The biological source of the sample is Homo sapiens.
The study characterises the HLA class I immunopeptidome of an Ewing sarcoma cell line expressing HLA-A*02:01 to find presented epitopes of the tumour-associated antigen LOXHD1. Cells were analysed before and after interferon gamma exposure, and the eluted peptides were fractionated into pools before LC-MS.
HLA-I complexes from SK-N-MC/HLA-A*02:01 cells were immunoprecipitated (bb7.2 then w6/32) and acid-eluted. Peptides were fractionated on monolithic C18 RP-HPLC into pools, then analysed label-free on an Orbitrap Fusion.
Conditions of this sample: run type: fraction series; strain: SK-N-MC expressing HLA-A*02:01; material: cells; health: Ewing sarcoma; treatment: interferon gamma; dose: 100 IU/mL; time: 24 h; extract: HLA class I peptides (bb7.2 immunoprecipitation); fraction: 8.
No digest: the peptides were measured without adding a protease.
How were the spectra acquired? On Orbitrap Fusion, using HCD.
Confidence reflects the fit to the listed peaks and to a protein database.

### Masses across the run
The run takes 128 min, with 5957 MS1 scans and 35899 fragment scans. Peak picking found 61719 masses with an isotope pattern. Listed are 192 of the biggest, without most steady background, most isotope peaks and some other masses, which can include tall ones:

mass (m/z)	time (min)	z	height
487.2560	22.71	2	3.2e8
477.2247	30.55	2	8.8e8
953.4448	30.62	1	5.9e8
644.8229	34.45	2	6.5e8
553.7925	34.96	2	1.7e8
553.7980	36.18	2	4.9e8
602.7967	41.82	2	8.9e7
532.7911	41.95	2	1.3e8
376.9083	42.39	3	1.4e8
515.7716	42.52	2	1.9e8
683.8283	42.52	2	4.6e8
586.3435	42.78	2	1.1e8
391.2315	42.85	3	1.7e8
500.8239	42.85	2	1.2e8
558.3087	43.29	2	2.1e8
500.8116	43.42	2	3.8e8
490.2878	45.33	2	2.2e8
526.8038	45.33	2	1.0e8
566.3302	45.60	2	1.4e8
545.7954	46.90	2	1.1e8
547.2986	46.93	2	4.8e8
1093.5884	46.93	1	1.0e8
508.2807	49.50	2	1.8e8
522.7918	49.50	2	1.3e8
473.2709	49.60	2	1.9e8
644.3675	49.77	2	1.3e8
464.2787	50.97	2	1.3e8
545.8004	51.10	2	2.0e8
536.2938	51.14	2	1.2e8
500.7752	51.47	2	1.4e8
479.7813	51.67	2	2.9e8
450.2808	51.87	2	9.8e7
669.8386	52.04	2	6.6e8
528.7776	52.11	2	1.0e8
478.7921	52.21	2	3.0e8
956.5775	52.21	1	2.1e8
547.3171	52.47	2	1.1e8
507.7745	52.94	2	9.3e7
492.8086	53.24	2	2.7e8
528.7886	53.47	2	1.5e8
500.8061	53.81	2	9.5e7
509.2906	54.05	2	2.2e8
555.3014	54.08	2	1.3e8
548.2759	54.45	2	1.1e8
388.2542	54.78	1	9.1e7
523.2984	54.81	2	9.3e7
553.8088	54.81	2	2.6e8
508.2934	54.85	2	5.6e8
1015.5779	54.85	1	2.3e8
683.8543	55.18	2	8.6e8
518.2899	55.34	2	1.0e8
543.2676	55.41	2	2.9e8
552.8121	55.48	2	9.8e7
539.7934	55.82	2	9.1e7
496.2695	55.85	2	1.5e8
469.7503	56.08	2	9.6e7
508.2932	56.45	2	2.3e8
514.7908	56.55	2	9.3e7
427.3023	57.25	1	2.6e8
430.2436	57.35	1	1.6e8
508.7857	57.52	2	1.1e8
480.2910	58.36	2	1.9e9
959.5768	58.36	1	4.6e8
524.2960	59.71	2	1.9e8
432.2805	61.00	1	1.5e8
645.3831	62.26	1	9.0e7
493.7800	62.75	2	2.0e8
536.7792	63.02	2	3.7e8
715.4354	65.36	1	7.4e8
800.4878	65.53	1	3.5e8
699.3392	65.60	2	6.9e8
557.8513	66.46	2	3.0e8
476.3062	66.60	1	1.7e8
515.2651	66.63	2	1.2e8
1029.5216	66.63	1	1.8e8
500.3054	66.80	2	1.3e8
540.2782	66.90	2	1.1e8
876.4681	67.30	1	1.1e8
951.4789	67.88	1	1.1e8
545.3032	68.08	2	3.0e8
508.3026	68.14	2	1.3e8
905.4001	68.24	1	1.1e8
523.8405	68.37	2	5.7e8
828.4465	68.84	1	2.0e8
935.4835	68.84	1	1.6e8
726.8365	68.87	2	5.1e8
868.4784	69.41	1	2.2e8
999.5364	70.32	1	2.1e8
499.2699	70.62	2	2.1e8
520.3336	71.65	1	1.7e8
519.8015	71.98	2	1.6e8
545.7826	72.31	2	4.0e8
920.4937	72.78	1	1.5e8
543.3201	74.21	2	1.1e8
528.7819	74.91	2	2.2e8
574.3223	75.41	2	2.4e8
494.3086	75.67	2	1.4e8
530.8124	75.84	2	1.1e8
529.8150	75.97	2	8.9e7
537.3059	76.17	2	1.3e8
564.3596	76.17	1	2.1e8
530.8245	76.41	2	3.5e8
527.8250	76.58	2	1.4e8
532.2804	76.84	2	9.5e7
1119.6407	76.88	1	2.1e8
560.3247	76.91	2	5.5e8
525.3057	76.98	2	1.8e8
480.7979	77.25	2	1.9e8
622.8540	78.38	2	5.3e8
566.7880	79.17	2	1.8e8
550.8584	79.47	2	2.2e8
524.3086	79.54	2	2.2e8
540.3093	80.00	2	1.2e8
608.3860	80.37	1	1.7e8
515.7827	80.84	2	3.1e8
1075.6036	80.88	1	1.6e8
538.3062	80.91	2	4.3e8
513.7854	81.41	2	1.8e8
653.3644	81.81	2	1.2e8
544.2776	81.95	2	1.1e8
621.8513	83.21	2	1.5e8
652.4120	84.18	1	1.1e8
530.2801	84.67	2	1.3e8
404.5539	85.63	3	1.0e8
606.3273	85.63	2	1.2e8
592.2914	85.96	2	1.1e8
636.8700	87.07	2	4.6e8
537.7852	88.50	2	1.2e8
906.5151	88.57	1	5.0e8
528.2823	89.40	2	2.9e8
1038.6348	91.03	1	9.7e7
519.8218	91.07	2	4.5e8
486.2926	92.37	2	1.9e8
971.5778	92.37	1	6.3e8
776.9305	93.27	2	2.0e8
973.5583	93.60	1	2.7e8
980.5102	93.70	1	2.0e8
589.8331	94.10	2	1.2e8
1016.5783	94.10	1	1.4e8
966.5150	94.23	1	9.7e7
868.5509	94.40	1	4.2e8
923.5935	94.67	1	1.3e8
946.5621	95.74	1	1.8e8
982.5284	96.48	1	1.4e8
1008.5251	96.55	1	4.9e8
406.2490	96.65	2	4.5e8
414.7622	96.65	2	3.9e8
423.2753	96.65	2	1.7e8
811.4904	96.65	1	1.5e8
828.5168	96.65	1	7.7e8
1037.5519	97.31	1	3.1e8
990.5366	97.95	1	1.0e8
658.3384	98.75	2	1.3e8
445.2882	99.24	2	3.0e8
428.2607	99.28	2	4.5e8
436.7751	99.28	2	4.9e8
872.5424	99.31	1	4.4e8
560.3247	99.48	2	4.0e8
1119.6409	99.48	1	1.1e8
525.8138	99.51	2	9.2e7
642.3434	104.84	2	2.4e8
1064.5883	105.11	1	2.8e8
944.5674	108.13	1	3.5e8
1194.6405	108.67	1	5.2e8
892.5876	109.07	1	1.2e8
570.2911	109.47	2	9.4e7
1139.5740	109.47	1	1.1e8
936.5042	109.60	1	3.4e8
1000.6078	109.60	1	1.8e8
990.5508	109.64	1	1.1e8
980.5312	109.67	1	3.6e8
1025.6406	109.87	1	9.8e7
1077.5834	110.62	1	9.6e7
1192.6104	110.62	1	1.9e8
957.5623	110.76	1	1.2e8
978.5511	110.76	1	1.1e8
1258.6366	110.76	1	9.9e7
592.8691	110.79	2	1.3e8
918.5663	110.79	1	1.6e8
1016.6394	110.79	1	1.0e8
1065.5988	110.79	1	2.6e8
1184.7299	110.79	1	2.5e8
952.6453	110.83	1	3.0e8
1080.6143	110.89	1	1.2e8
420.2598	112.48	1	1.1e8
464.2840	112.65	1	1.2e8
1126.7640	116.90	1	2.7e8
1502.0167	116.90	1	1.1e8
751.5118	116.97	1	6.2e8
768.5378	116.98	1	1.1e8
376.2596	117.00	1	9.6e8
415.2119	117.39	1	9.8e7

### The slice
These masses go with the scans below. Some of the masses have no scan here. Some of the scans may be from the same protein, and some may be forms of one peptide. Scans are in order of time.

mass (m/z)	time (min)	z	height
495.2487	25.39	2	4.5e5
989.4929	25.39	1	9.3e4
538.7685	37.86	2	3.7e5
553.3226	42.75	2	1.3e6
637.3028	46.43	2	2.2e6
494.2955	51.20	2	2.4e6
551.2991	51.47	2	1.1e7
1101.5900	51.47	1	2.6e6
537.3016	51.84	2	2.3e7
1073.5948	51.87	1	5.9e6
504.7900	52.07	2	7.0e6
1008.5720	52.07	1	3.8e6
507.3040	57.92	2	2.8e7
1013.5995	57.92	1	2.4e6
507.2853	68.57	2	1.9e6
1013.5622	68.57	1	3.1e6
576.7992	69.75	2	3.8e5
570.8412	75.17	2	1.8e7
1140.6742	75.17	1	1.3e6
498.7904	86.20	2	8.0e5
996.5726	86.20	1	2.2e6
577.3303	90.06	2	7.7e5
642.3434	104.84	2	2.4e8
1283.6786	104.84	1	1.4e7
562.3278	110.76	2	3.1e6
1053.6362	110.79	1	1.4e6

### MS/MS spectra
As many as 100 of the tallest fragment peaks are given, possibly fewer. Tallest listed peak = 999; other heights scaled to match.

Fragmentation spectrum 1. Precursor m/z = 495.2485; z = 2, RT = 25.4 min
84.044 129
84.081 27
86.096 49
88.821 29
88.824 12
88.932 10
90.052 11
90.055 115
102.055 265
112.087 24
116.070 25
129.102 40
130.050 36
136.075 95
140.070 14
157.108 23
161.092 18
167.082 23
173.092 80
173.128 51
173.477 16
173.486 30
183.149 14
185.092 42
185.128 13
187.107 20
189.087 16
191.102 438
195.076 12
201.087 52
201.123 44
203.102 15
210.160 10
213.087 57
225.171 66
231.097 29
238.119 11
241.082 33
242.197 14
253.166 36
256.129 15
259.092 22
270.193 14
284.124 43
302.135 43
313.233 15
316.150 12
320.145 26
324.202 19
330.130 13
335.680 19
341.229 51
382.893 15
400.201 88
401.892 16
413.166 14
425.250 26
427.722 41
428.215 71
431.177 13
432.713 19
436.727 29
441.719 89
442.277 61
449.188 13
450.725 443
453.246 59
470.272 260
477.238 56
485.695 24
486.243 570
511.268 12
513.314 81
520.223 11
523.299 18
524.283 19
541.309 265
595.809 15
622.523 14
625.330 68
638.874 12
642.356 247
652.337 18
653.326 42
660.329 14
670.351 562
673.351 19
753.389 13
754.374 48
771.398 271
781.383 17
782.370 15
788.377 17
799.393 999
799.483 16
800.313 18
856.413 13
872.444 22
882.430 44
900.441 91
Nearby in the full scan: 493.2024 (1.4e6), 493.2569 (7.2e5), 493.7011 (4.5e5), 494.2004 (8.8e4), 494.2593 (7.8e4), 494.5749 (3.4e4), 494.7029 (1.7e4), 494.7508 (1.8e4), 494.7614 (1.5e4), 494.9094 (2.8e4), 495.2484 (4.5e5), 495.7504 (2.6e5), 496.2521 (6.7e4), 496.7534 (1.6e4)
Identified fragments: b_7+ = 799.393, prec-H2O++ = 486.243, b_6+ = 670.351, b_8++ = 450.725, y_2+ = 191.102, a_7+ = 771.398, imm. E = 102.055, b_5+ = 541.309, b_4+ = 470.272, a_6+ = 642.356, imm. E-H2O = 84.044, y_1+ = 90.055, b_8+ = 900.441, b_8-H2O++ = 441.719, b_7++ = 400.201, a_5+ = 513.314, y_2-H2O+ = 173.092, a_4+ = 442.277, b_4-NH3+ = 453.246, internal ET-H2O = 213.087, internal AE = 201.087, b_3+ = 341.229, imm. L/I = 86.096, b_8-H2O+ = 882.430, y_3-H2O+ = 302.135, b_6-NH3+ = 653.326, b_2-NH3+ = 253.166, internal EE-H2O = 241.082, internal ET = 231.097, y_3+ = 320.145, imm. R-NH3 = 112.087, a_8+ = 872.444, internal EE = 259.092, b_6++ = 335.680, b_5-NH3+ = 524.283, b_3-NH3+ = 324.202, b_6-H2O+ = 652.337, b_5-H2O+ = 523.299, b_7-H2O+ = 781.383, a_3+ = 313.233, internal ET-CO = 203.102, b_7-NH3+ = 782.370, a_2+ = 242.197, b_2+ = 270.193, internal EAE = 330.130, y_4+ = 449.188, internal LA = 185.128, y_4-H2O+ = 431.177, y_5+ = 520.223
Peptide: RLAEAEETA (prob. 99%)

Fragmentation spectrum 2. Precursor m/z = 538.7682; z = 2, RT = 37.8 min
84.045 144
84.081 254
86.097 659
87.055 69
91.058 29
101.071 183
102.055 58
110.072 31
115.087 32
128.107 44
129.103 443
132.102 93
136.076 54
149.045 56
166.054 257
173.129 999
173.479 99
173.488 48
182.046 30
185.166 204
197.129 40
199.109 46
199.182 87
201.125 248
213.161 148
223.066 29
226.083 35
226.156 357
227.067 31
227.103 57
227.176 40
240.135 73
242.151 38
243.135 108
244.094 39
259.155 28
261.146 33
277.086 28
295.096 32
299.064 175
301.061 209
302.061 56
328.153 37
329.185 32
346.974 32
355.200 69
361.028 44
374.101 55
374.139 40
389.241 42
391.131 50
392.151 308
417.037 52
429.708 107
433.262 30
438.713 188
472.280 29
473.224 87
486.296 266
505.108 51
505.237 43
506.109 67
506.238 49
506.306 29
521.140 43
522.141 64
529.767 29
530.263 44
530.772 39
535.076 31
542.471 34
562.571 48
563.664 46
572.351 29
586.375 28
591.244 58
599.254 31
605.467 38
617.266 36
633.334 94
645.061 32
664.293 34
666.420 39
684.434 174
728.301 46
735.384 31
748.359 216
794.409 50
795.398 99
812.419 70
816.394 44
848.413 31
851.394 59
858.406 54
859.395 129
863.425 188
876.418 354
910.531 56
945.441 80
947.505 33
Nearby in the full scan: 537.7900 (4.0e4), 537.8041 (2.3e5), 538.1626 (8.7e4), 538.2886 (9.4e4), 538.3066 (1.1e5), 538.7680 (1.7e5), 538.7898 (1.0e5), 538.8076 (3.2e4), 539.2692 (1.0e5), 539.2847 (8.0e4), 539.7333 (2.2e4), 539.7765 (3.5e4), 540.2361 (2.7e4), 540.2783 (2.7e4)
Identified fragments: a_2+ = 173.129, imm. L/I = 86.097, y_7+ = 876.418, y_4+ = 486.296, imm. K-NH3 = 84.081, b_2+ = 201.125, y_6+ = 748.359, y_7++ = 438.713, imm. Q = 101.071, imm. E-H2O = 84.045, y_7-NH3+ = 859.395, y_2-H2O+ = 243.135, y_7-H2O++ = 429.708, y_5+ = 633.334, y_1+ = 132.102, b_8++ = 473.224, b_8+ = 945.441, y_7-CH4SO+ = 812.419, internal PKE = 355.200, b_5+ = 591.244, imm. E = 102.055, y_7-H2O+ = 858.406, internal QDM(+15.99) = 391.131, prec-NH3++ = 530.263, b_7+ = 816.394, y_3+ = 389.241, y_2+ = 261.146, b_3+ = 329.185, prec-H2O++ = 529.767
Peptide: SLQDM(+15.99)PKEL (prob. 99%)

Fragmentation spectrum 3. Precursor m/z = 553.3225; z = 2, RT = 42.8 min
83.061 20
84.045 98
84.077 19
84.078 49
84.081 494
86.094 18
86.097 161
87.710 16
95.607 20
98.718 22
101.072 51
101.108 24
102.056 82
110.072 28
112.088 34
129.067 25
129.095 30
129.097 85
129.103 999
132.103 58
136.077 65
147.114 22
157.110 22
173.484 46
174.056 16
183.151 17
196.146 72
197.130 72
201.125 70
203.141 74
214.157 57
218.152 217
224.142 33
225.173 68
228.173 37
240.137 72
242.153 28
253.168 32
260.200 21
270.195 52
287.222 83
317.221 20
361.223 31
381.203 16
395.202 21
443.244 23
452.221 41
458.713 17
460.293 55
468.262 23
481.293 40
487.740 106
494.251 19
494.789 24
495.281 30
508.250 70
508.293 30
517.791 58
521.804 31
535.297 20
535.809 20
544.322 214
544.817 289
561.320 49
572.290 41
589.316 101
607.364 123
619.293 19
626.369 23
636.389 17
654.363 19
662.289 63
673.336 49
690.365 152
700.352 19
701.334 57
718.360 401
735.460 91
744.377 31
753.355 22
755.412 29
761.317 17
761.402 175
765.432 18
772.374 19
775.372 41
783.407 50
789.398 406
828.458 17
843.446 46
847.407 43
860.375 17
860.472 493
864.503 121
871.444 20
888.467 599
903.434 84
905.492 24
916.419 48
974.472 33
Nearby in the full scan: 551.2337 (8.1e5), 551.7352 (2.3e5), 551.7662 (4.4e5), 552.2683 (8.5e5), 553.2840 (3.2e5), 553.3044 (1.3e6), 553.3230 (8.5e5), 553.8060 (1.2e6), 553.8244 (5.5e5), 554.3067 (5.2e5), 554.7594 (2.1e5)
Identified fragments: imm. K-NH3 = 84.081, prec-NH3++ = 544.817, prec-H2O++ = 544.322, imm. L/I = 86.097, y_5+ = 607.364, y_7+ = 864.503, imm. E-H2O = 84.045, y_6+ = 735.460, imm. E = 102.056, a_2+ = 214.157, y_4+ = 460.293, a_1+ = 101.072, imm. R-NH3 = 112.088, b_2-H2O+ = 224.142, y_3+ = 361.223, b_2+ = 242.153, imm. K = 101.108, b_8++ = 494.789
Peptide: QLEKFVRSV (prob. 99%)

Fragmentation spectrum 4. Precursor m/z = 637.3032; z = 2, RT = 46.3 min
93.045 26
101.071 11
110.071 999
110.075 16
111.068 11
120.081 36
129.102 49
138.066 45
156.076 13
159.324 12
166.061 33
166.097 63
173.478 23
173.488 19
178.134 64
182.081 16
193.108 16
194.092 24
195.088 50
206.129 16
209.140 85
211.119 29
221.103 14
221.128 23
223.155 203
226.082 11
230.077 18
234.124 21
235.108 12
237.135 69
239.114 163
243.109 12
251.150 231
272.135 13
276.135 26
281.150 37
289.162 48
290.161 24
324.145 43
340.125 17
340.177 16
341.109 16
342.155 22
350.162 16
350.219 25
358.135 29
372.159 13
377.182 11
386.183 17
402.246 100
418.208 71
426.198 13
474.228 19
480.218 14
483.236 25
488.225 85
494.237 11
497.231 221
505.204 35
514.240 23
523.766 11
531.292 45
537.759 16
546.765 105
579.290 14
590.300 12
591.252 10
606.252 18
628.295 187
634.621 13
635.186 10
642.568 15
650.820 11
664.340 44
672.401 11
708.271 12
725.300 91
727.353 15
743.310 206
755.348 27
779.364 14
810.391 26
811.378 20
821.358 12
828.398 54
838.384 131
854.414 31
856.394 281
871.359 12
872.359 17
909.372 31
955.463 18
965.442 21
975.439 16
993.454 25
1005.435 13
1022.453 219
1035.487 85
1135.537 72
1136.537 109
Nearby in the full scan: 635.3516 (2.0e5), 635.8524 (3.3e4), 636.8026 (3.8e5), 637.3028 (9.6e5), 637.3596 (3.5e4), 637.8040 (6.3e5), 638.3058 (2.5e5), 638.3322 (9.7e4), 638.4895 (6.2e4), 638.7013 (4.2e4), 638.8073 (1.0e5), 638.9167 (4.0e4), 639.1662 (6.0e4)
Identified fragments: imm. H = 110.071, b_7+ = 856.394, internal IH = 251.150, b_8++ = 497.231, b_6+ = 743.310, internal IH-CO = 223.155, b_2+ = 239.114, b_7-H2O+ = 838.384, y_9+ = 1136.537, b_9++ = 546.765, b_6-H2O+ = 725.300, internal HV-CO = 209.140, b_8-H2O++ = 488.225, y_8+ = 1035.487, y_3+ = 418.208, internal HV = 237.135, a_7+ = 828.398, y_4+ = 531.292, y_2+ = 281.150, imm. F = 120.081, internal FQND = 505.204, a_2+ = 211.119, internal QND = 358.135, internal FQ = 276.135, b_8+ = 993.454, internal IHV = 350.219, b_4+ = 514.240, internal ND = 230.077, b_3+ = 386.183, y_1+ = 182.081, b_8-H2O+ = 975.439, b_9-H2O++ = 537.759, b_2-H2O+ = 221.103, internal NDIH = 480.218, b_6++ = 372.159, internal QN = 243.109, internal TFQ = 377.182, imm. Q = 101.071
Peptide: HTFQNDIHVY (prob. 99%)

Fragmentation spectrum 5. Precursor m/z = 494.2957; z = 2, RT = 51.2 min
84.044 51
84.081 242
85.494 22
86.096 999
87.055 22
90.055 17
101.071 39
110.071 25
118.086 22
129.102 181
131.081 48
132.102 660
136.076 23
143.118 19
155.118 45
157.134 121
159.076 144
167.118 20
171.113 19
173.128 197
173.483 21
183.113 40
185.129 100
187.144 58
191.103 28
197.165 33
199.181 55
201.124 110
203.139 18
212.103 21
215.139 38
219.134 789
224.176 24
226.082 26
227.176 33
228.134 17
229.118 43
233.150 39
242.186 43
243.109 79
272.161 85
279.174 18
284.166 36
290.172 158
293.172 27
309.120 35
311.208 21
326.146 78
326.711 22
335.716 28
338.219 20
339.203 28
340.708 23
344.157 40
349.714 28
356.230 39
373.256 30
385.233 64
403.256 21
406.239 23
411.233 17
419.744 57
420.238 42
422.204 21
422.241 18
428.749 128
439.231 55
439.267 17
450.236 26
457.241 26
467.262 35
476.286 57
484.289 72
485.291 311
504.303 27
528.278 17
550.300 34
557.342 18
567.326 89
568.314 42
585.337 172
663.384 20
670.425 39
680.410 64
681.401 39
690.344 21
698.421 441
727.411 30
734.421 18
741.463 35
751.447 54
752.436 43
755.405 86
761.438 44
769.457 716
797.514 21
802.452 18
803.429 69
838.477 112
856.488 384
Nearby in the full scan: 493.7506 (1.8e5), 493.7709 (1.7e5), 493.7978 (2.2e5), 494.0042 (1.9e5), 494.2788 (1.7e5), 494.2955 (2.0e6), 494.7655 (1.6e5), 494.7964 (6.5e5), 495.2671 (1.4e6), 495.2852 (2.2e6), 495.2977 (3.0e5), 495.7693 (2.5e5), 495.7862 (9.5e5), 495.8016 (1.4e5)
Identified fragments: imm. L/I = 86.096, y_2+ = 219.134, b_7+ = 769.457, y_1+ = 132.102, b_6+ = 698.421, b_8+ = 856.488, prec-H2O++ = 485.291, imm. K-NH3 = 84.081, b_5+ = 585.337, y_3+ = 290.172, internal AS = 159.076, b_8++ = 428.749, internal IA-CO = 157.134, b_8-H2O+ = 838.477, y_2-H2O+ = 201.124, internal IA = 185.129, b_5-H2O+ = 567.326, y_3-H2O+ = 272.161, internal NQ = 243.109, internal NQT-H2O = 326.146, b_4+ = 484.289, b_6-H2O+ = 680.410, b_7++ = 385.233, internal TI-CO = 187.144, b_8-H2O++ = 419.744, b_7-H2O+ = 751.447, imm. Q-NH3 = 84.044, internal AS-CO = 131.081, b_2+ = 242.186, b_7-NH3+ = 752.436, b_8-NH3++ = 420.238, b_5-NH3+ = 568.314, internal NQT = 344.157, imm. Q = 101.071, a_6+ = 670.425, b_3+ = 356.230, internal TI = 215.139, b_5-H2O++ = 284.166, a_7+ = 741.463, b_4-NH3+ = 467.262, b_6++ = 349.714, b_3-NH3+ = 339.203, b_5++ = 293.172, y_5+ = 504.303, internal LNQT = 457.241, b_2-H2O+ = 224.176, b_6-H2O++ = 340.708, imm. N = 87.055, y_4+ = 403.256, b_3-H2O+ = 338.219, a_5+ = 557.342, internal LN = 228.134
Peptide: KLNQTIASL (prob. 99%)

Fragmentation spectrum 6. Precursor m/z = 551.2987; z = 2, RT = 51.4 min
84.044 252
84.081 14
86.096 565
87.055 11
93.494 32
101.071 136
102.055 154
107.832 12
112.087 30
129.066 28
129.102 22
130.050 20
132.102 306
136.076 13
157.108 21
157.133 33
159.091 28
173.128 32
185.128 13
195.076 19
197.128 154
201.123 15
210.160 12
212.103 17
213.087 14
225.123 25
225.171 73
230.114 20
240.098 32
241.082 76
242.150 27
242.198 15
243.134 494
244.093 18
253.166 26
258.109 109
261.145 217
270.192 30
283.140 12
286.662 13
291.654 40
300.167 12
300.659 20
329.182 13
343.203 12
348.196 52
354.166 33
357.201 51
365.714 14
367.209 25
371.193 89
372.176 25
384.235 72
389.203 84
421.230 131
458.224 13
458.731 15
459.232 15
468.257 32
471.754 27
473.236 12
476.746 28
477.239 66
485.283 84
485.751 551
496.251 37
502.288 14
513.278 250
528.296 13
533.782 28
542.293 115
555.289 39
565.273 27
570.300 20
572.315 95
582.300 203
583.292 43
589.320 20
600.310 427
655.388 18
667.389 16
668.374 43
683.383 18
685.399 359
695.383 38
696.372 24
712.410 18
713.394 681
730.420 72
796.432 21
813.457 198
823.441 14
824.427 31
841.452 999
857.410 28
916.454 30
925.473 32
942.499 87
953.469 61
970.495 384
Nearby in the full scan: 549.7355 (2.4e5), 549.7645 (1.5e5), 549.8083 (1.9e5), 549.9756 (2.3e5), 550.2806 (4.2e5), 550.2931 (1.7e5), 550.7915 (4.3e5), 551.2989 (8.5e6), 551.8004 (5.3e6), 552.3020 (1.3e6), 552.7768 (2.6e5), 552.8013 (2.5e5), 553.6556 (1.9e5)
Identified fragments: b_7+ = 841.452, b_6+ = 713.394, imm. L/I = 86.096, b_8++ = 485.751, y_2-H2O+ = 243.134, b_5+ = 600.310, b_8+ = 970.495, a_6+ = 685.399, y_1+ = 132.102, imm. E-H2O = 84.044, b_4+ = 513.278, y_2+ = 261.145, b_5-H2O+ = 582.300, a_7+ = 813.457, imm. E = 102.055, imm. Q = 101.071, b_7++ = 421.230, prec-H2O++ = 542.293, internal QE = 258.109, a_5+ = 572.315, y_3-H2O+ = 371.193, a_8+ = 942.499, a_4+ = 485.283, y_3+ = 389.203, b_3+ = 384.235, b_8-NH3++ = 477.239, b_8-NH3+ = 953.469, b_6-H2O++ = 348.196, b_6++ = 357.201, b_5-H2O++ = 291.654, b_6-H2O+ = 695.383, b_4-NH3+ = 496.251, internal QE-H2O = 240.098, internal SL-CO = 173.128, b_7-NH3+ = 824.427, b_2+ = 270.192, imm. R-NH3 = 112.087, b_8-H2O++ = 476.746, internal LQ = 242.150, b_2-NH3+ = 253.166, y_3-NH3+ = 372.176, b_3-NH3+ = 367.209, b_6-NH3+ = 696.372, y_5+ = 589.320, b_5++ = 300.659, internal QE-CO = 230.114, internal NE = 244.093, a_2+ = 242.198, internal SL = 201.123, b_7-H2O+ = 823.441, y_4+ = 502.288, internal ESLQ = 458.224, internal SLQ = 329.182, imm. N = 87.055
Peptide: RINESLQEL (prob. 99%)

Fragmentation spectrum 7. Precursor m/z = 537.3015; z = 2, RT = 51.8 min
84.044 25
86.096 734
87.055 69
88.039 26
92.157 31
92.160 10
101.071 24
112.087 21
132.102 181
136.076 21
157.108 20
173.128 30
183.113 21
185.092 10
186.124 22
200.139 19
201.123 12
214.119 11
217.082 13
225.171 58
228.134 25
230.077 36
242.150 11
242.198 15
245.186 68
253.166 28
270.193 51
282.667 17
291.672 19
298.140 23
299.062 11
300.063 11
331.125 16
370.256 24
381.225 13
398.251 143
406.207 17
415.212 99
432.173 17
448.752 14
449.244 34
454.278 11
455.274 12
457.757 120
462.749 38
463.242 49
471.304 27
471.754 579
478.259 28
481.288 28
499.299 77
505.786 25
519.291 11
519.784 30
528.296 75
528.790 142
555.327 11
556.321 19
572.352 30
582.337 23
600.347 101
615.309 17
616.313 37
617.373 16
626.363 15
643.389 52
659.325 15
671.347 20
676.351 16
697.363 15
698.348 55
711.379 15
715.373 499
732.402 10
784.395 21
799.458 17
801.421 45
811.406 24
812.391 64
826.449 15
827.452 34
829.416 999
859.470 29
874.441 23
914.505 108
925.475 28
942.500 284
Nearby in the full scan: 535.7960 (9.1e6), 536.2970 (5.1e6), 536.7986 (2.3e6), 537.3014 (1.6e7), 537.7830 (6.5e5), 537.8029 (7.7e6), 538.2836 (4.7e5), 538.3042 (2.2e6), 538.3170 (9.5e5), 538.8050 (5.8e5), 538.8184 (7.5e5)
Identified fragments: b_7+ = 829.416, imm. L/I = 86.096, b_8++ = 471.754, b_6+ = 715.373, b_8+ = 942.500, y_1+ = 132.102, b_3+ = 398.251, prec-NH3++ = 528.790, a_8+ = 914.505, b_5+ = 600.347, b_7++ = 415.212, b_4+ = 499.299, prec-H2O++ = 528.296, imm. N = 87.055, y_2+ = 245.186, b_7-NH3+ = 812.391, b_6-NH3+ = 698.348, b_2+ = 270.193, b_8-NH3++ = 463.242, a_7+ = 801.421, b_8-H2O++ = 462.749, internal DN = 230.077, a_5+ = 572.352, b_4-H2O+ = 481.288, b_8-NH3+ = 925.475, b_2-NH3+ = 253.166, a_4+ = 471.304, imm. D = 88.039, internal NL = 228.134, imm. Q-NH3 = 84.044, a_3+ = 370.256, b_7-H2O+ = 811.406, imm. Q = 101.071, b_5-H2O+ = 582.337, imm. R-NH3 = 112.087, internal NL-CO = 200.139, b_5-H2O++ = 291.672, b_7-H2O++ = 406.207, internal TTDN = 432.173, y_6+ = 676.351, internal TDN = 331.125, a_2+ = 242.198, b_6-H2O+ = 697.363, y_6-NH3+ = 659.325, b_3-NH3+ = 381.225, internal TD = 217.082, internal LQ = 242.150
Peptide: RLQTTDNLL (prob. 99%)

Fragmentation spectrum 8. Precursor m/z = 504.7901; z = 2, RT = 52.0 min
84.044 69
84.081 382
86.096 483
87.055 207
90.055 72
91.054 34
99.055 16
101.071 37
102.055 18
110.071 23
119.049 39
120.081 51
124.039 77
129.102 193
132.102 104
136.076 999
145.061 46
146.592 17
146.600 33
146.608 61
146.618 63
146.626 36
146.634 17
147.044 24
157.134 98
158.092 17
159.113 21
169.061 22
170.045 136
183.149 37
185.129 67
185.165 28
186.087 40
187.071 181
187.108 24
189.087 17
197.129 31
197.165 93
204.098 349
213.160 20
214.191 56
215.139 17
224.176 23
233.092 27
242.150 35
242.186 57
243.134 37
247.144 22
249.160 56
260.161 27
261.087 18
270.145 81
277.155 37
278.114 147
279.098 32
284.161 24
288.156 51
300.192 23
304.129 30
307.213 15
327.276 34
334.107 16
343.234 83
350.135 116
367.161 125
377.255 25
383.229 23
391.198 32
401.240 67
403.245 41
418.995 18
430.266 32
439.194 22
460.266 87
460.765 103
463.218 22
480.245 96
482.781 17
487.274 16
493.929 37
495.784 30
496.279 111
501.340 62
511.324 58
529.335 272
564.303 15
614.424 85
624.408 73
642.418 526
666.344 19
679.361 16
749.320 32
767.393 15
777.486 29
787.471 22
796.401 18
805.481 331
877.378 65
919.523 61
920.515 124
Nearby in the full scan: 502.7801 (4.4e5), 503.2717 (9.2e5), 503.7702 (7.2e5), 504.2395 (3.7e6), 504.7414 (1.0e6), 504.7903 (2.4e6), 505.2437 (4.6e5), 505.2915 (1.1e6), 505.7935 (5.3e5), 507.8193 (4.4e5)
Identified fragments: imm. Y = 136.076, b_6+ = 642.418, imm. L/I = 86.096, imm. K-NH3 = 84.081, y_2+ = 204.098, b_7+ = 805.481, b_5+ = 529.335, imm. N = 87.055, y_2-NH3+ = 187.071, internal YN = 278.114, y_3+ = 367.161, y_3-NH3+ = 350.135, prec-NH3++ = 496.279, y_4+ = 480.245, b_8++ = 460.266, a_6+ = 614.424, b_3+ = 343.234, internal TSV-H2O = 270.145, b_6-H2O+ = 624.408, y_1+ = 90.055, internal ITSV = 401.240, a_5+ = 501.340, b_8+ = 919.523, b_5-H2O+ = 511.324, b_2+ = 242.186, a_2+ = 214.191, internal LY-CO = 249.160, internal TSV = 288.156, b_7++ = 403.245, y_2-H2O+ = 186.087, internal LY = 277.155, b_4+ = 430.266, internal LYN = 391.198, internal IT-H2O = 197.129, prec-H2O++ = 495.784, a_7+ = 777.486, internal VL-CO = 185.165, internal SV = 187.108, b_2-H2O+ = 224.176, internal SVL = 300.192, y_4-NH3+ = 463.218, b_7-H2O+ = 787.471, internal SV-CO = 159.113, internal VL = 213.160, y_6+ = 666.344, internal IT = 215.139, internal TS = 189.087, y_7+ = 767.393
Peptide: KITSVLYNA (prob. 99%)

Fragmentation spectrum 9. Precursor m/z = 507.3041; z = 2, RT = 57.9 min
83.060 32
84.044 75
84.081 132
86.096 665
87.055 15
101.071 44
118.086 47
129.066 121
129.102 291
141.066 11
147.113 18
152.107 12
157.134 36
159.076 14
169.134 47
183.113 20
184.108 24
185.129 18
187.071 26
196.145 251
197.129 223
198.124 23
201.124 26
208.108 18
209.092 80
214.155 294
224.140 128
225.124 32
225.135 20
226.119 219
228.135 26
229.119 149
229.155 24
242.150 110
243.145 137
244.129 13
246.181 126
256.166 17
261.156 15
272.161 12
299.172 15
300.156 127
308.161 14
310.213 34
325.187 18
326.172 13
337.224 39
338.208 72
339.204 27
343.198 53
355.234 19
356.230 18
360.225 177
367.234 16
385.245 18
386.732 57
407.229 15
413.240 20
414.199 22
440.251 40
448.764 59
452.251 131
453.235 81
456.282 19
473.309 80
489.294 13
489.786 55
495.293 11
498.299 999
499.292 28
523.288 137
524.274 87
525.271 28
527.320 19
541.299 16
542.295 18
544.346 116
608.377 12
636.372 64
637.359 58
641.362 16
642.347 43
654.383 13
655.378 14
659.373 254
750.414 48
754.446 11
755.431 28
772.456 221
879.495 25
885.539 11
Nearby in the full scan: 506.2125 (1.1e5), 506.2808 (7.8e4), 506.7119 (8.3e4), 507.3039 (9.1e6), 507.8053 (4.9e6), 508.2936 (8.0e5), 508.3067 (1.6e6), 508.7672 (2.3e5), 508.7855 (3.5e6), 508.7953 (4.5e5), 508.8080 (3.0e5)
Identified fragments: prec-H2O++ = 498.299, imm. L/I = 86.096, a_2+ = 214.155, y_6+ = 659.373, y_7+ = 772.456, y_3+ = 360.225, internal ID = 229.119, b_5-H2O+ = 523.288, internal NK = 243.145, imm. K-NH3 = 84.081, b_4-H2O+ = 452.251, b_2-H2O+ = 224.140, internal IDA = 300.156, y_2+ = 246.181, y_5+ = 544.346, b_2+ = 242.150, b_5-NH3+ = 524.274, b_4-NH3+ = 453.235, y_4+ = 473.309, imm. Q-NH3 = 84.044, b_3-NH3+ = 338.208, b_6-H2O+ = 636.372, b_8++ = 448.764, b_6-NH3+ = 637.359, y_7++ = 386.732, y_3-NH3+ = 343.198, b_7-H2O+ = 750.414, y_1+ = 118.086, a_1+ = 101.071, y_6-NH3+ = 642.347, b_8-NH3++ = 440.251, b_3-H2O+ = 337.224, internal AI-CO = 157.134, b_2-NH3+ = 225.124, y_7-NH3+ = 755.431, internal DA = 187.071, internal IN = 228.135, internal ID-CO = 201.124, b_8-NH3+ = 879.495, y_2-NH3+ = 229.155, internal DAIN = 414.199, internal IIDA = 413.240, y_4-NH3+ = 456.282, b_3+ = 355.234, y_5-NH3+ = 527.320, internal AI = 185.129, internal INK = 356.230, y_6-H2O+ = 641.362, b_5+ = 541.299, imm. N = 87.055, internal AIN = 299.172, internal DA-CO = 159.076, b_6+ = 654.383, y_8+ = 885.539, y_7-H2O+ = 754.446
Peptide: QIIDAINKV (prob. 99%)

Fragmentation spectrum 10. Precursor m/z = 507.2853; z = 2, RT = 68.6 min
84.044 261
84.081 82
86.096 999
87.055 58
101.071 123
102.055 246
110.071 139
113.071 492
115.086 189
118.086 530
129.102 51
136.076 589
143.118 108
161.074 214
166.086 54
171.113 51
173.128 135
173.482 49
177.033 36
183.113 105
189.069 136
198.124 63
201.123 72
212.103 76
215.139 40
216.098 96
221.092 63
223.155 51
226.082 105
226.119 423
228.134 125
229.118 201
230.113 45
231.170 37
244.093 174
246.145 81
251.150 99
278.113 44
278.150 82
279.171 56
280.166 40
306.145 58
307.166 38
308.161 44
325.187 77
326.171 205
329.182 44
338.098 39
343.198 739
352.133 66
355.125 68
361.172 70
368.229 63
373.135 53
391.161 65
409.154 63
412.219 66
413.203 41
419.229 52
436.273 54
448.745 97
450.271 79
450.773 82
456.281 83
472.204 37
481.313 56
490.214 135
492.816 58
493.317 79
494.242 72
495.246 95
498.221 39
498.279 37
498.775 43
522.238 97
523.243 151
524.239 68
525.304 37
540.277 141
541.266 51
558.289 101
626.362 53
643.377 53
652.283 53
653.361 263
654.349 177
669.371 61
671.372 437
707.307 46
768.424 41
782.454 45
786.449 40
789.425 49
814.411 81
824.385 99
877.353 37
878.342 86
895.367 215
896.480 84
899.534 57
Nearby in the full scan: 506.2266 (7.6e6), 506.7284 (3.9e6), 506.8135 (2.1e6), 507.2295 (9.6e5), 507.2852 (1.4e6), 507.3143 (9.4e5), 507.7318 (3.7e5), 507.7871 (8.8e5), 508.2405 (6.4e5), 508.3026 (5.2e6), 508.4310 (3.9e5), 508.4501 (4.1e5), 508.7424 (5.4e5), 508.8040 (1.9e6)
Identified fragments: imm. L/I = 86.096, b_3+ = 343.198, y_1+ = 118.086, b_6+ = 671.372, b_6-H2O+ = 653.361, imm. Q-NH3 = 84.044, b_3-NH3+ = 326.171, y_2-NH3+ = 229.118, b_6-NH3+ = 654.349, b_5-H2O+ = 540.277, y_2-H2O+ = 228.134, a_1+ = 101.071, b_5+ = 558.289, b_8+ = 896.480, y_4+ = 456.281, y_2+ = 246.145, b_3-H2O+ = 325.187, b_2-H2O+ = 212.103, b_4-H2O+ = 412.219, a_6+ = 643.377, b_5-NH3+ = 541.266, b_2+ = 230.113, internal LSQ = 329.182, prec-NH3++ = 498.775, b_7+ = 768.424, b_4-NH3+ = 413.203, prec-H2O++ = 498.279
Peptide: QTLSQLPQV (prob. 98%)
Probably mixed in: GMYGIENEV/2 at m/z 506.23, with b_2+ = 189.069, b_3+ = 352.133, y_3+ = 361.172, b_4+ = 409.154, y_4+ = 490.214, b_5+ = 522.238

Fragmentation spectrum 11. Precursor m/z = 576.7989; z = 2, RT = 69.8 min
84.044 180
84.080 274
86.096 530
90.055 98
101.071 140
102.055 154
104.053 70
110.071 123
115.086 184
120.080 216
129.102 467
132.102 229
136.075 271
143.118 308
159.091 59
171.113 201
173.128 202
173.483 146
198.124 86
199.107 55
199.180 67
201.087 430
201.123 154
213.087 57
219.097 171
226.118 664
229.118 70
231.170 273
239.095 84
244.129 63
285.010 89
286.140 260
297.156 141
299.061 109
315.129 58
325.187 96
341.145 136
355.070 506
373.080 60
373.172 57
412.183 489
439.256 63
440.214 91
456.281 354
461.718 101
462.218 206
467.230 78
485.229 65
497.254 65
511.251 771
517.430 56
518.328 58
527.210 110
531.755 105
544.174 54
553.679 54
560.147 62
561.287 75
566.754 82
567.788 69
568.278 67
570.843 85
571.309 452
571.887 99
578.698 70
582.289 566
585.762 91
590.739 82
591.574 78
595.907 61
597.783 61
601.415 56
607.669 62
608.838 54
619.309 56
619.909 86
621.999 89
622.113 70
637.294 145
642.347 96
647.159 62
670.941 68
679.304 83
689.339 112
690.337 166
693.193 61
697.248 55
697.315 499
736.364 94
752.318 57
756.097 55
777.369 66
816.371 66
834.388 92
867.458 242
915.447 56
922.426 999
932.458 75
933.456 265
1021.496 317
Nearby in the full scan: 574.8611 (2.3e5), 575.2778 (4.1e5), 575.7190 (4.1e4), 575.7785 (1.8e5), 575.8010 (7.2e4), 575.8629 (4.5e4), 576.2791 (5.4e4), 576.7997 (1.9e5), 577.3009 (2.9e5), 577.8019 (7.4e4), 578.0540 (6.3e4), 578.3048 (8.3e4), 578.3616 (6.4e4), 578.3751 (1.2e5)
Identified fragments: b_9+ = 922.426, b_5+ = 511.251, b_6+ = 582.289, imm. L/I = 86.096, b_7+ = 697.315, internal DPQA = 412.183, y_5+ = 571.309, y_4+ = 456.281, b_10+ = 1021.496, a_2+ = 143.118, y_2+ = 231.170, b_3+ = 286.140, y_8+ = 867.458, y_1+ = 132.102, b_2+ = 171.113, imm. Q-NH3 = 84.044, internal PQADPQ = 637.294, internal PQA = 297.156, imm. Q = 101.071, internal DPQ = 341.145, internal PQV = 325.187, y_6+ = 642.347, internal DPQV = 440.214, b_7-H2O+ = 679.304, prec-H2O++ = 567.788, y_4-NH3+ = 439.256, internal QAD = 315.129
Peptide: GLDPQADPQVL (prob. 99%)

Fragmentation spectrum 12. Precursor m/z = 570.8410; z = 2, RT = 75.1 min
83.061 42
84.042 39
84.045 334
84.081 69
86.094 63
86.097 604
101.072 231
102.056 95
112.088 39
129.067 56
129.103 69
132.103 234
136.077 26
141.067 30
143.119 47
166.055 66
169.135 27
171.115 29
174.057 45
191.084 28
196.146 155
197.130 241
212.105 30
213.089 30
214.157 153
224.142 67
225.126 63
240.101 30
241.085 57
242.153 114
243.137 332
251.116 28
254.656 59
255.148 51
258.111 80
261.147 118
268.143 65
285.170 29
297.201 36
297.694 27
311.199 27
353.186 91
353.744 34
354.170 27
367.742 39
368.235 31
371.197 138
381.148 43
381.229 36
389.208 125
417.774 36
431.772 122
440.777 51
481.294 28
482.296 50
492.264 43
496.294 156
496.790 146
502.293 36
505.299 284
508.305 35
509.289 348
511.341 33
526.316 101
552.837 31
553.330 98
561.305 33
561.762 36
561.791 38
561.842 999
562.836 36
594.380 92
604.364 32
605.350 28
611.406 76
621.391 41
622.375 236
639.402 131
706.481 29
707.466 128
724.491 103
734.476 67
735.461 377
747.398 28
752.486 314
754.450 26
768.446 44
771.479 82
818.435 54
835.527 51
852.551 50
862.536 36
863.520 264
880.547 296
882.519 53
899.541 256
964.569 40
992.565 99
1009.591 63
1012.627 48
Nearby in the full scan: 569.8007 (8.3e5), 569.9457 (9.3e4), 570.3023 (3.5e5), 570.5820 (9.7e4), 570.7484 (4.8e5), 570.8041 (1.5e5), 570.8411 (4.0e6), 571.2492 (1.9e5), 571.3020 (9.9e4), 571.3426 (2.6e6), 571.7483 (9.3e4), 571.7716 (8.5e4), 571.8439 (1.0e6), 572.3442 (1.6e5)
Identified fragments: prec-H2O++ = 561.842, imm. L/I = 86.097, b_6-NH3+ = 735.461, b_4-NH3+ = 509.289, imm. E-H2O = 84.045, y_2-H2O+ = 243.137, b_6+ = 752.486, b_7+ = 880.547, b_8++ = 505.299, b_7-NH3+ = 863.520, y_7+ = 899.541, b_5-NH3+ = 622.375, y_1+ = 132.103, a_1+ = 101.072, b_8-H2O++ = 496.294, a_2+ = 214.157, b_8-NH3++ = 496.790, y_3-H2O+ = 371.197, b_5+ = 639.402, y_3+ = 389.208, b_7-H2O++ = 431.772, y_2+ = 261.147, b_2+ = 242.153, a_6+ = 724.491, b_4+ = 526.316, b_8-NH3+ = 992.565, imm. E = 102.056, b_3-NH3+ = 353.186, y_6+ = 771.479, internal QE = 258.111, a_5+ = 611.406, b_2-H2O+ = 224.142, b_6-H2O+ = 734.476, b_2-NH3+ = 225.126, b_8+ = 1009.591, b_4-H2O++ = 254.656, y_7-NH3+ = 882.519, b_4-NH3++ = 255.148, b_7++ = 440.777, a_7+ = 852.551, y_8+ = 1012.627, b_5-H2O+ = 621.391, imm. R-NH3 = 112.088, b_6-H2O++ = 367.742, b_7-H2O+ = 862.536, y_4+ = 502.293, b_4-H2O+ = 508.305, internal LQRL = 511.341, b_6-NH3++ = 368.235, internal QE-H2O = 240.101, internal QR = 285.170, b_5-H2O++ = 311.199, y_6-NH3+ = 754.450
Peptide: QLQRLLQEL (prob. 99%)

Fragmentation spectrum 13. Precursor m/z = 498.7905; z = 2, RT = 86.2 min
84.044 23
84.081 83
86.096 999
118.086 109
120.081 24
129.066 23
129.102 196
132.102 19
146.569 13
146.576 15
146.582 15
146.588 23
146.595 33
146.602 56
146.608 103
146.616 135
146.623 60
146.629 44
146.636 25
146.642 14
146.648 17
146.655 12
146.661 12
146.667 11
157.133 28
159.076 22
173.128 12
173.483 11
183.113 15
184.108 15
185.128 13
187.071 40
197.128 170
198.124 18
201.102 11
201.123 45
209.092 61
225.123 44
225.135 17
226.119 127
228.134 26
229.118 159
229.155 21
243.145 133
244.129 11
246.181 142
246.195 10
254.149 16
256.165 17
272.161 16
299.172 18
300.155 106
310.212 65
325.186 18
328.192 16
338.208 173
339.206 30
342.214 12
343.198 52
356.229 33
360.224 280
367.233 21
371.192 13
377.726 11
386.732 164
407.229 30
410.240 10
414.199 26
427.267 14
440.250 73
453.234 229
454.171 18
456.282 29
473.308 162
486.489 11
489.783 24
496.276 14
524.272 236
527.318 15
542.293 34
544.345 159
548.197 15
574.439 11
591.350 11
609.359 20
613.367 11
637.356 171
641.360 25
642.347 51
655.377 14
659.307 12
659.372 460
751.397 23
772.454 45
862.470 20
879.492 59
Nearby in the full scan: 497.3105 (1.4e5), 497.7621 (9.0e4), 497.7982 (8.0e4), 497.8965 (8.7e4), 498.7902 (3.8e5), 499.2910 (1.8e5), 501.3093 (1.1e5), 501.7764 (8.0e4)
Against scan 9, this peptide measures about 17.03 Da lighter. Recurring here: scan 9's y_1+, y_2+, y_3+, y_4+, y_5+, y_6+, y_7+ and y_7++. Shifted by that mass, divided by the ion's charge: scan 9's b_2+ to 225.123, b_3+ to 338.208, b_5+ to 524.272, b_6+ to 637.356, b_8++ to 440.250.
Identified fragments: imm. L/I = 86.096, y_6+ = 659.372, y_3+ = 360.224, b_5+ = 524.272, b_4+ = 453.234, b_3+ = 338.208, b_6+ = 637.356, a_2+ = 197.128, y_7++ = 386.732, y_4+ = 473.308, internal ID = 229.118, y_5+ = 544.345, y_2+ = 246.181, internal NK = 243.145, y_1+ = 118.086, internal IDA = 300.155, imm. K-NH3 = 84.081, b_8++ = 440.250, a_3+ = 310.212, b_8+ = 879.492, y_3-NH3+ = 343.198, y_6-NH3+ = 642.347, y_7+ = 772.454, internal ID-CO = 201.123, b_2+ = 225.123, internal DA = 187.071, internal INK = 356.229, y_4-NH3+ = 456.282, internal AI-CO = 157.133, internal IN = 228.134, internal DAIN = 414.199, y_6-H2O+ = 641.360, prec-H2O++ = 489.783, a_1+ = 84.044, b_7+ = 751.397, internal DA-CO = 159.076, y_2-NH3+ = 229.155, b_8-NH3+ = 862.470, a_6+ = 609.359, internal AIN = 299.172, y_5-NH3+ = 527.318, internal AINK = 427.267, a_5+ = 496.276, internal AI = 185.128, y_3-H2O+ = 342.214, y_7-H2O++ = 377.726
Peptide: (-17.03)-QIIDAINKV (prob. 99%)

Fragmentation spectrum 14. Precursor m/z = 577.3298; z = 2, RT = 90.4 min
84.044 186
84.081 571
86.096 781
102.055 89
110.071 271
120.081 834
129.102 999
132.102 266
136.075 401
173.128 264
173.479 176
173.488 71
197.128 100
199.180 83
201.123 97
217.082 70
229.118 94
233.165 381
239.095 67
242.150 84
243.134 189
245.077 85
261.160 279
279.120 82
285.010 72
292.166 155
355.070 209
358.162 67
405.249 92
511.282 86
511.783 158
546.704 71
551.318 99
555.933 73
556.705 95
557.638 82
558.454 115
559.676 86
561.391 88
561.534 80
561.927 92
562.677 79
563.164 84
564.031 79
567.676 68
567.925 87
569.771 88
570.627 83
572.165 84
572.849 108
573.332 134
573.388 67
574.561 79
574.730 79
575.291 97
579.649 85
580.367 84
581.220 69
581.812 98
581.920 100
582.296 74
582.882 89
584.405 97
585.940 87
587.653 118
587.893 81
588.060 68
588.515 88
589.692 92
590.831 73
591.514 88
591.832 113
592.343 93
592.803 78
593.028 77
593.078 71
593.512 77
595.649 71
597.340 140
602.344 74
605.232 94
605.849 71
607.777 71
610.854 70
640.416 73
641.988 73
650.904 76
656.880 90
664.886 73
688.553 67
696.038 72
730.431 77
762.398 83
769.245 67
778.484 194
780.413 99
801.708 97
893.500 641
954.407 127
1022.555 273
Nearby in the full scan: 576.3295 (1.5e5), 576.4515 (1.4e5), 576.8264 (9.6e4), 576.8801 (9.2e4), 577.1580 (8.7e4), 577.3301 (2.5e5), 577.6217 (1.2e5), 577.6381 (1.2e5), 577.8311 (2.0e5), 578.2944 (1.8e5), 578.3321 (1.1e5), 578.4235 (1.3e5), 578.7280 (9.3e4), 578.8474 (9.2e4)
Identified fragments: imm. F = 120.081, imm. L/I = 86.096, b_7+ = 893.500, imm. K-NH3 = 84.081, imm. Y = 136.075, a_2+ = 233.165, b_2+ = 261.160, b_8+ = 1022.555, y_1+ = 132.102, b_6+ = 778.484, y_2-H2O+ = 243.134, imm. E-H2O = 84.044, b_8++ = 511.783, internal LYK = 405.249, imm. E = 102.055, y_6+ = 730.431, y_5+ = 602.344, y_3-H2O+ = 358.162
Peptide: FLYKIIDEL (prob. 95%)

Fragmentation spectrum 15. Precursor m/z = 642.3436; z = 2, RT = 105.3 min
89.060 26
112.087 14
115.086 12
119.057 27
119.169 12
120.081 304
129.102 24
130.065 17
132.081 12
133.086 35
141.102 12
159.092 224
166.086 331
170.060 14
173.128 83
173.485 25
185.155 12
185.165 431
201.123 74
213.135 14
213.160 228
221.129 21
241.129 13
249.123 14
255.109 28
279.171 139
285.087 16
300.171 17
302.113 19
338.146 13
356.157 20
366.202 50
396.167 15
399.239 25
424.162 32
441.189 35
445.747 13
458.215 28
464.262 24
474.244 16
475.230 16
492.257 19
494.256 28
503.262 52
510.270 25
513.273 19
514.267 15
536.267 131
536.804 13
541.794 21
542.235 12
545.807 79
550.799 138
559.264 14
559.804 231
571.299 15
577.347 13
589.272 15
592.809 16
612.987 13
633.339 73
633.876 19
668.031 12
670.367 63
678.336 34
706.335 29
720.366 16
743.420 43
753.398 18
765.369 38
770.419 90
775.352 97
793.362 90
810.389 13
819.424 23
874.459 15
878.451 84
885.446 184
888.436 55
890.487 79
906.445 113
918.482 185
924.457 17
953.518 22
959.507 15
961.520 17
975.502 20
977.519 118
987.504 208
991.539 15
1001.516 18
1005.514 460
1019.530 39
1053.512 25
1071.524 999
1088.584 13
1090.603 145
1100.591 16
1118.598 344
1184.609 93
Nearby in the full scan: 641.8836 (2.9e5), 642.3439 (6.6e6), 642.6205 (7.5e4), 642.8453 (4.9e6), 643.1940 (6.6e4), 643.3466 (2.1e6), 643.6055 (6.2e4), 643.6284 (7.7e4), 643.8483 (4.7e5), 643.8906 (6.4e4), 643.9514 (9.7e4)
Identified fragments: y_8+ = 1071.524, b_8+ = 1005.514, a_2+ = 185.165, b_9+ = 1118.598, y_1+ = 166.086, imm. F = 120.081, b_9++ = 559.804, b_2+ = 213.160, imm. W = 159.092, b_8-H2O+ = 987.504, b_7+ = 918.482, y_7+ = 885.446, a_9+ = 1090.603, y_2+ = 279.171, b_9-H2O++ = 550.799, y_8++ = 536.267, a_8+ = 977.519, y_9+ = 1184.609, y_6+ = 770.419, internal SL-CO = 173.128, a_7+ = 890.487, internal SL = 201.123, prec-H2O++ = 633.339, b_5+ = 670.367, b_8++ = 503.262, y_3+ = 366.202, internal WDR = 458.215, b_8-H2O++ = 494.256, y_8-H2O+ = 1053.512, b_3+ = 399.239, internal TF-CO = 221.129, internal WD = 302.113, y_4+ = 513.273, internal RTFS = 492.257, b_6-H2O+ = 753.398, internal LW = 300.171, y_9++ = 592.809, b_9-H2O+ = 1100.591, internal LWDR = 571.299, b_4+ = 514.267, internal WDRT = 559.264, imm. R-NH3 = 112.087, internal TF = 249.123
Peptide: VLWDRTFSLF (prob. 99%)

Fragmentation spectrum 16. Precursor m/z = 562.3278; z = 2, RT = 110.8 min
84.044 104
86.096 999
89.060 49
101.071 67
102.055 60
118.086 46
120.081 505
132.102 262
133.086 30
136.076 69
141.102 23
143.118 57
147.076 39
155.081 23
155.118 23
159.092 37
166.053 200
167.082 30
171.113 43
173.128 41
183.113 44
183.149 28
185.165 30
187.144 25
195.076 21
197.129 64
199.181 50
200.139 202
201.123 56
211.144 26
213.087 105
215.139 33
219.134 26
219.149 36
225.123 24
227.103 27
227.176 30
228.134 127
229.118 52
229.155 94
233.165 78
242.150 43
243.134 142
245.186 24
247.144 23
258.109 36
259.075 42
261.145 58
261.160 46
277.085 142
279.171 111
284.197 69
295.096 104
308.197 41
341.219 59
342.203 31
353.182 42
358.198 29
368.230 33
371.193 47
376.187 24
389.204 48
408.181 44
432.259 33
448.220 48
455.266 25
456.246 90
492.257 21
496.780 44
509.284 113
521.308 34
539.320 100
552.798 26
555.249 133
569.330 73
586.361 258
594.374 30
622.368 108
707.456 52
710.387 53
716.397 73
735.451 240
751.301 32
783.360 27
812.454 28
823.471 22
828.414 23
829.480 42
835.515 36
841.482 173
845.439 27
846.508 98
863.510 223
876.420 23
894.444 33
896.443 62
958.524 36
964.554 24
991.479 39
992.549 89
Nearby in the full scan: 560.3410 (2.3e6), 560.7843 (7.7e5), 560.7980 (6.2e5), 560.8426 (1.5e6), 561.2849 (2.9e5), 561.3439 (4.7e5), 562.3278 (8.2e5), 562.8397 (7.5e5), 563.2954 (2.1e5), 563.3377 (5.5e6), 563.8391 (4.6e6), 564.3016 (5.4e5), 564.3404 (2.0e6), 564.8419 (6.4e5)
Relative to scan 12, this peptide measures about 17.03 Da lighter. Recurring here: that scan's y_1+, y_2+ and y_3+. Moved by the same mass: scan 12's b_2+ to 225.123, b_4+ to 509.284, b_5+ to 622.368, b_6+ to 735.451, b_7+ to 863.510.
Identified fragments: imm. L/I = 86.096, y_1+ = 132.102, b_6+ = 735.451, b_7+ = 863.510, y_2-H2O+ = 243.134, b_4+ = 509.284, b_5+ = 622.368, a_1+ = 84.044, b_8+ = 992.549, imm. Q = 101.071, a_2+ = 197.129, imm. E = 102.055, y_2+ = 261.145, a_6+ = 707.456, y_3+ = 389.204, y_3-H2O+ = 371.193, b_8++ = 496.780, b_3+ = 353.182, a_7+ = 835.515, b_7++ = 432.259, b_6++ = 368.230, a_5+ = 594.374, b_2+ = 225.123, a_8+ = 964.554, b_4-NH3+ = 492.257
Peptide: (-17.03)-QLQRLLQEL (prob. 99%)

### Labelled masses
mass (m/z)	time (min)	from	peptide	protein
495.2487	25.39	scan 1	RLAEAEETA	CCAR2
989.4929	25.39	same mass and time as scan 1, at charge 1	RLAEAEETA	CCAR2
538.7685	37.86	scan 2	SLQDM(+15.99)PKEL	CCAR2
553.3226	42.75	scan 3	QLEKFVRSV	DHCR24
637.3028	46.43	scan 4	HTFQNDIHVY	DHCR24
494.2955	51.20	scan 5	KLNQTIASL	TRIM4
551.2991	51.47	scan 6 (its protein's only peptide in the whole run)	RINESLQEL	HES6 (rests on one peptide)
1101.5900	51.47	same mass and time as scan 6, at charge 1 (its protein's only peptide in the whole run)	RINESLQEL	HES6 (rests on one peptide)
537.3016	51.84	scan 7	RLQTTDNLL	STAT1
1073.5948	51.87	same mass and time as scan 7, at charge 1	RLQTTDNLL	STAT1
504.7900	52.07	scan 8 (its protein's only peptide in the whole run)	KITSVLYNA	CLUAP1 (rests on one peptide)
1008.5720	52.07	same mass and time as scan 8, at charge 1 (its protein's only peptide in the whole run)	KITSVLYNA	CLUAP1 (rests on one peptide)
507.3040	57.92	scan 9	QIIDAINKV	COL6A3
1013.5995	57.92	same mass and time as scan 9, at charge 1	QIIDAINKV	COL6A3
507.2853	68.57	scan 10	QTLSQLPQV	RBM4
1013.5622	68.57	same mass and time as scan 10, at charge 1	QTLSQLPQV	RBM4
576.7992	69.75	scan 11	GLDPQADPQVL	CCAR2
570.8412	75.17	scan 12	QLQRLLQEL	CCAR2
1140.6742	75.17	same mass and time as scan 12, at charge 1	QLQRLLQEL	CCAR2
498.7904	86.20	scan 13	(-17.03)-QIIDAINKV	COL6A3
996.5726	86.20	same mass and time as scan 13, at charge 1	(-17.03)-QIIDAINKV	COL6A3
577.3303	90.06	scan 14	FLYKIIDEL	COL6A3
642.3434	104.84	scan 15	VLWDRTFSLF	STAT1
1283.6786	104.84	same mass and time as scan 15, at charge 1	VLWDRTFSLF	STAT1
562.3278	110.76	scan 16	(-17.03)-QLQRLLQEL	CCAR2
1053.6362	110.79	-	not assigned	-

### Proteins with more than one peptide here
- Scans 1, 2, 11, 12 and 16: 4 peptides of Cell cycle and apoptosis regulator protein 2 (CCAR2, Q8N163). These scans cover residues 370-380, 687-695, 867-875 and 884-892 of its 923 residues.
- Scans 3 and 4: 2 peptides of Delta(24)-sterol reductase (DHCR24, Q15392). These scans cover residues 399-408 and 456-464 of its 516 residues.
- Scans 7 and 15: 2 peptides of Signal transducer and activator of transcription 1-alpha/beta (STAT1, P42224). These scans cover residues 300-309 and 716-724 of its 750 residues.
- Scans 9, 13 and 14: 2 peptides of Collagen alpha-3(VI) chain (COL6A3, P12111). These scans cover residues 858-866 and 1701-1709 of its 3177 residues.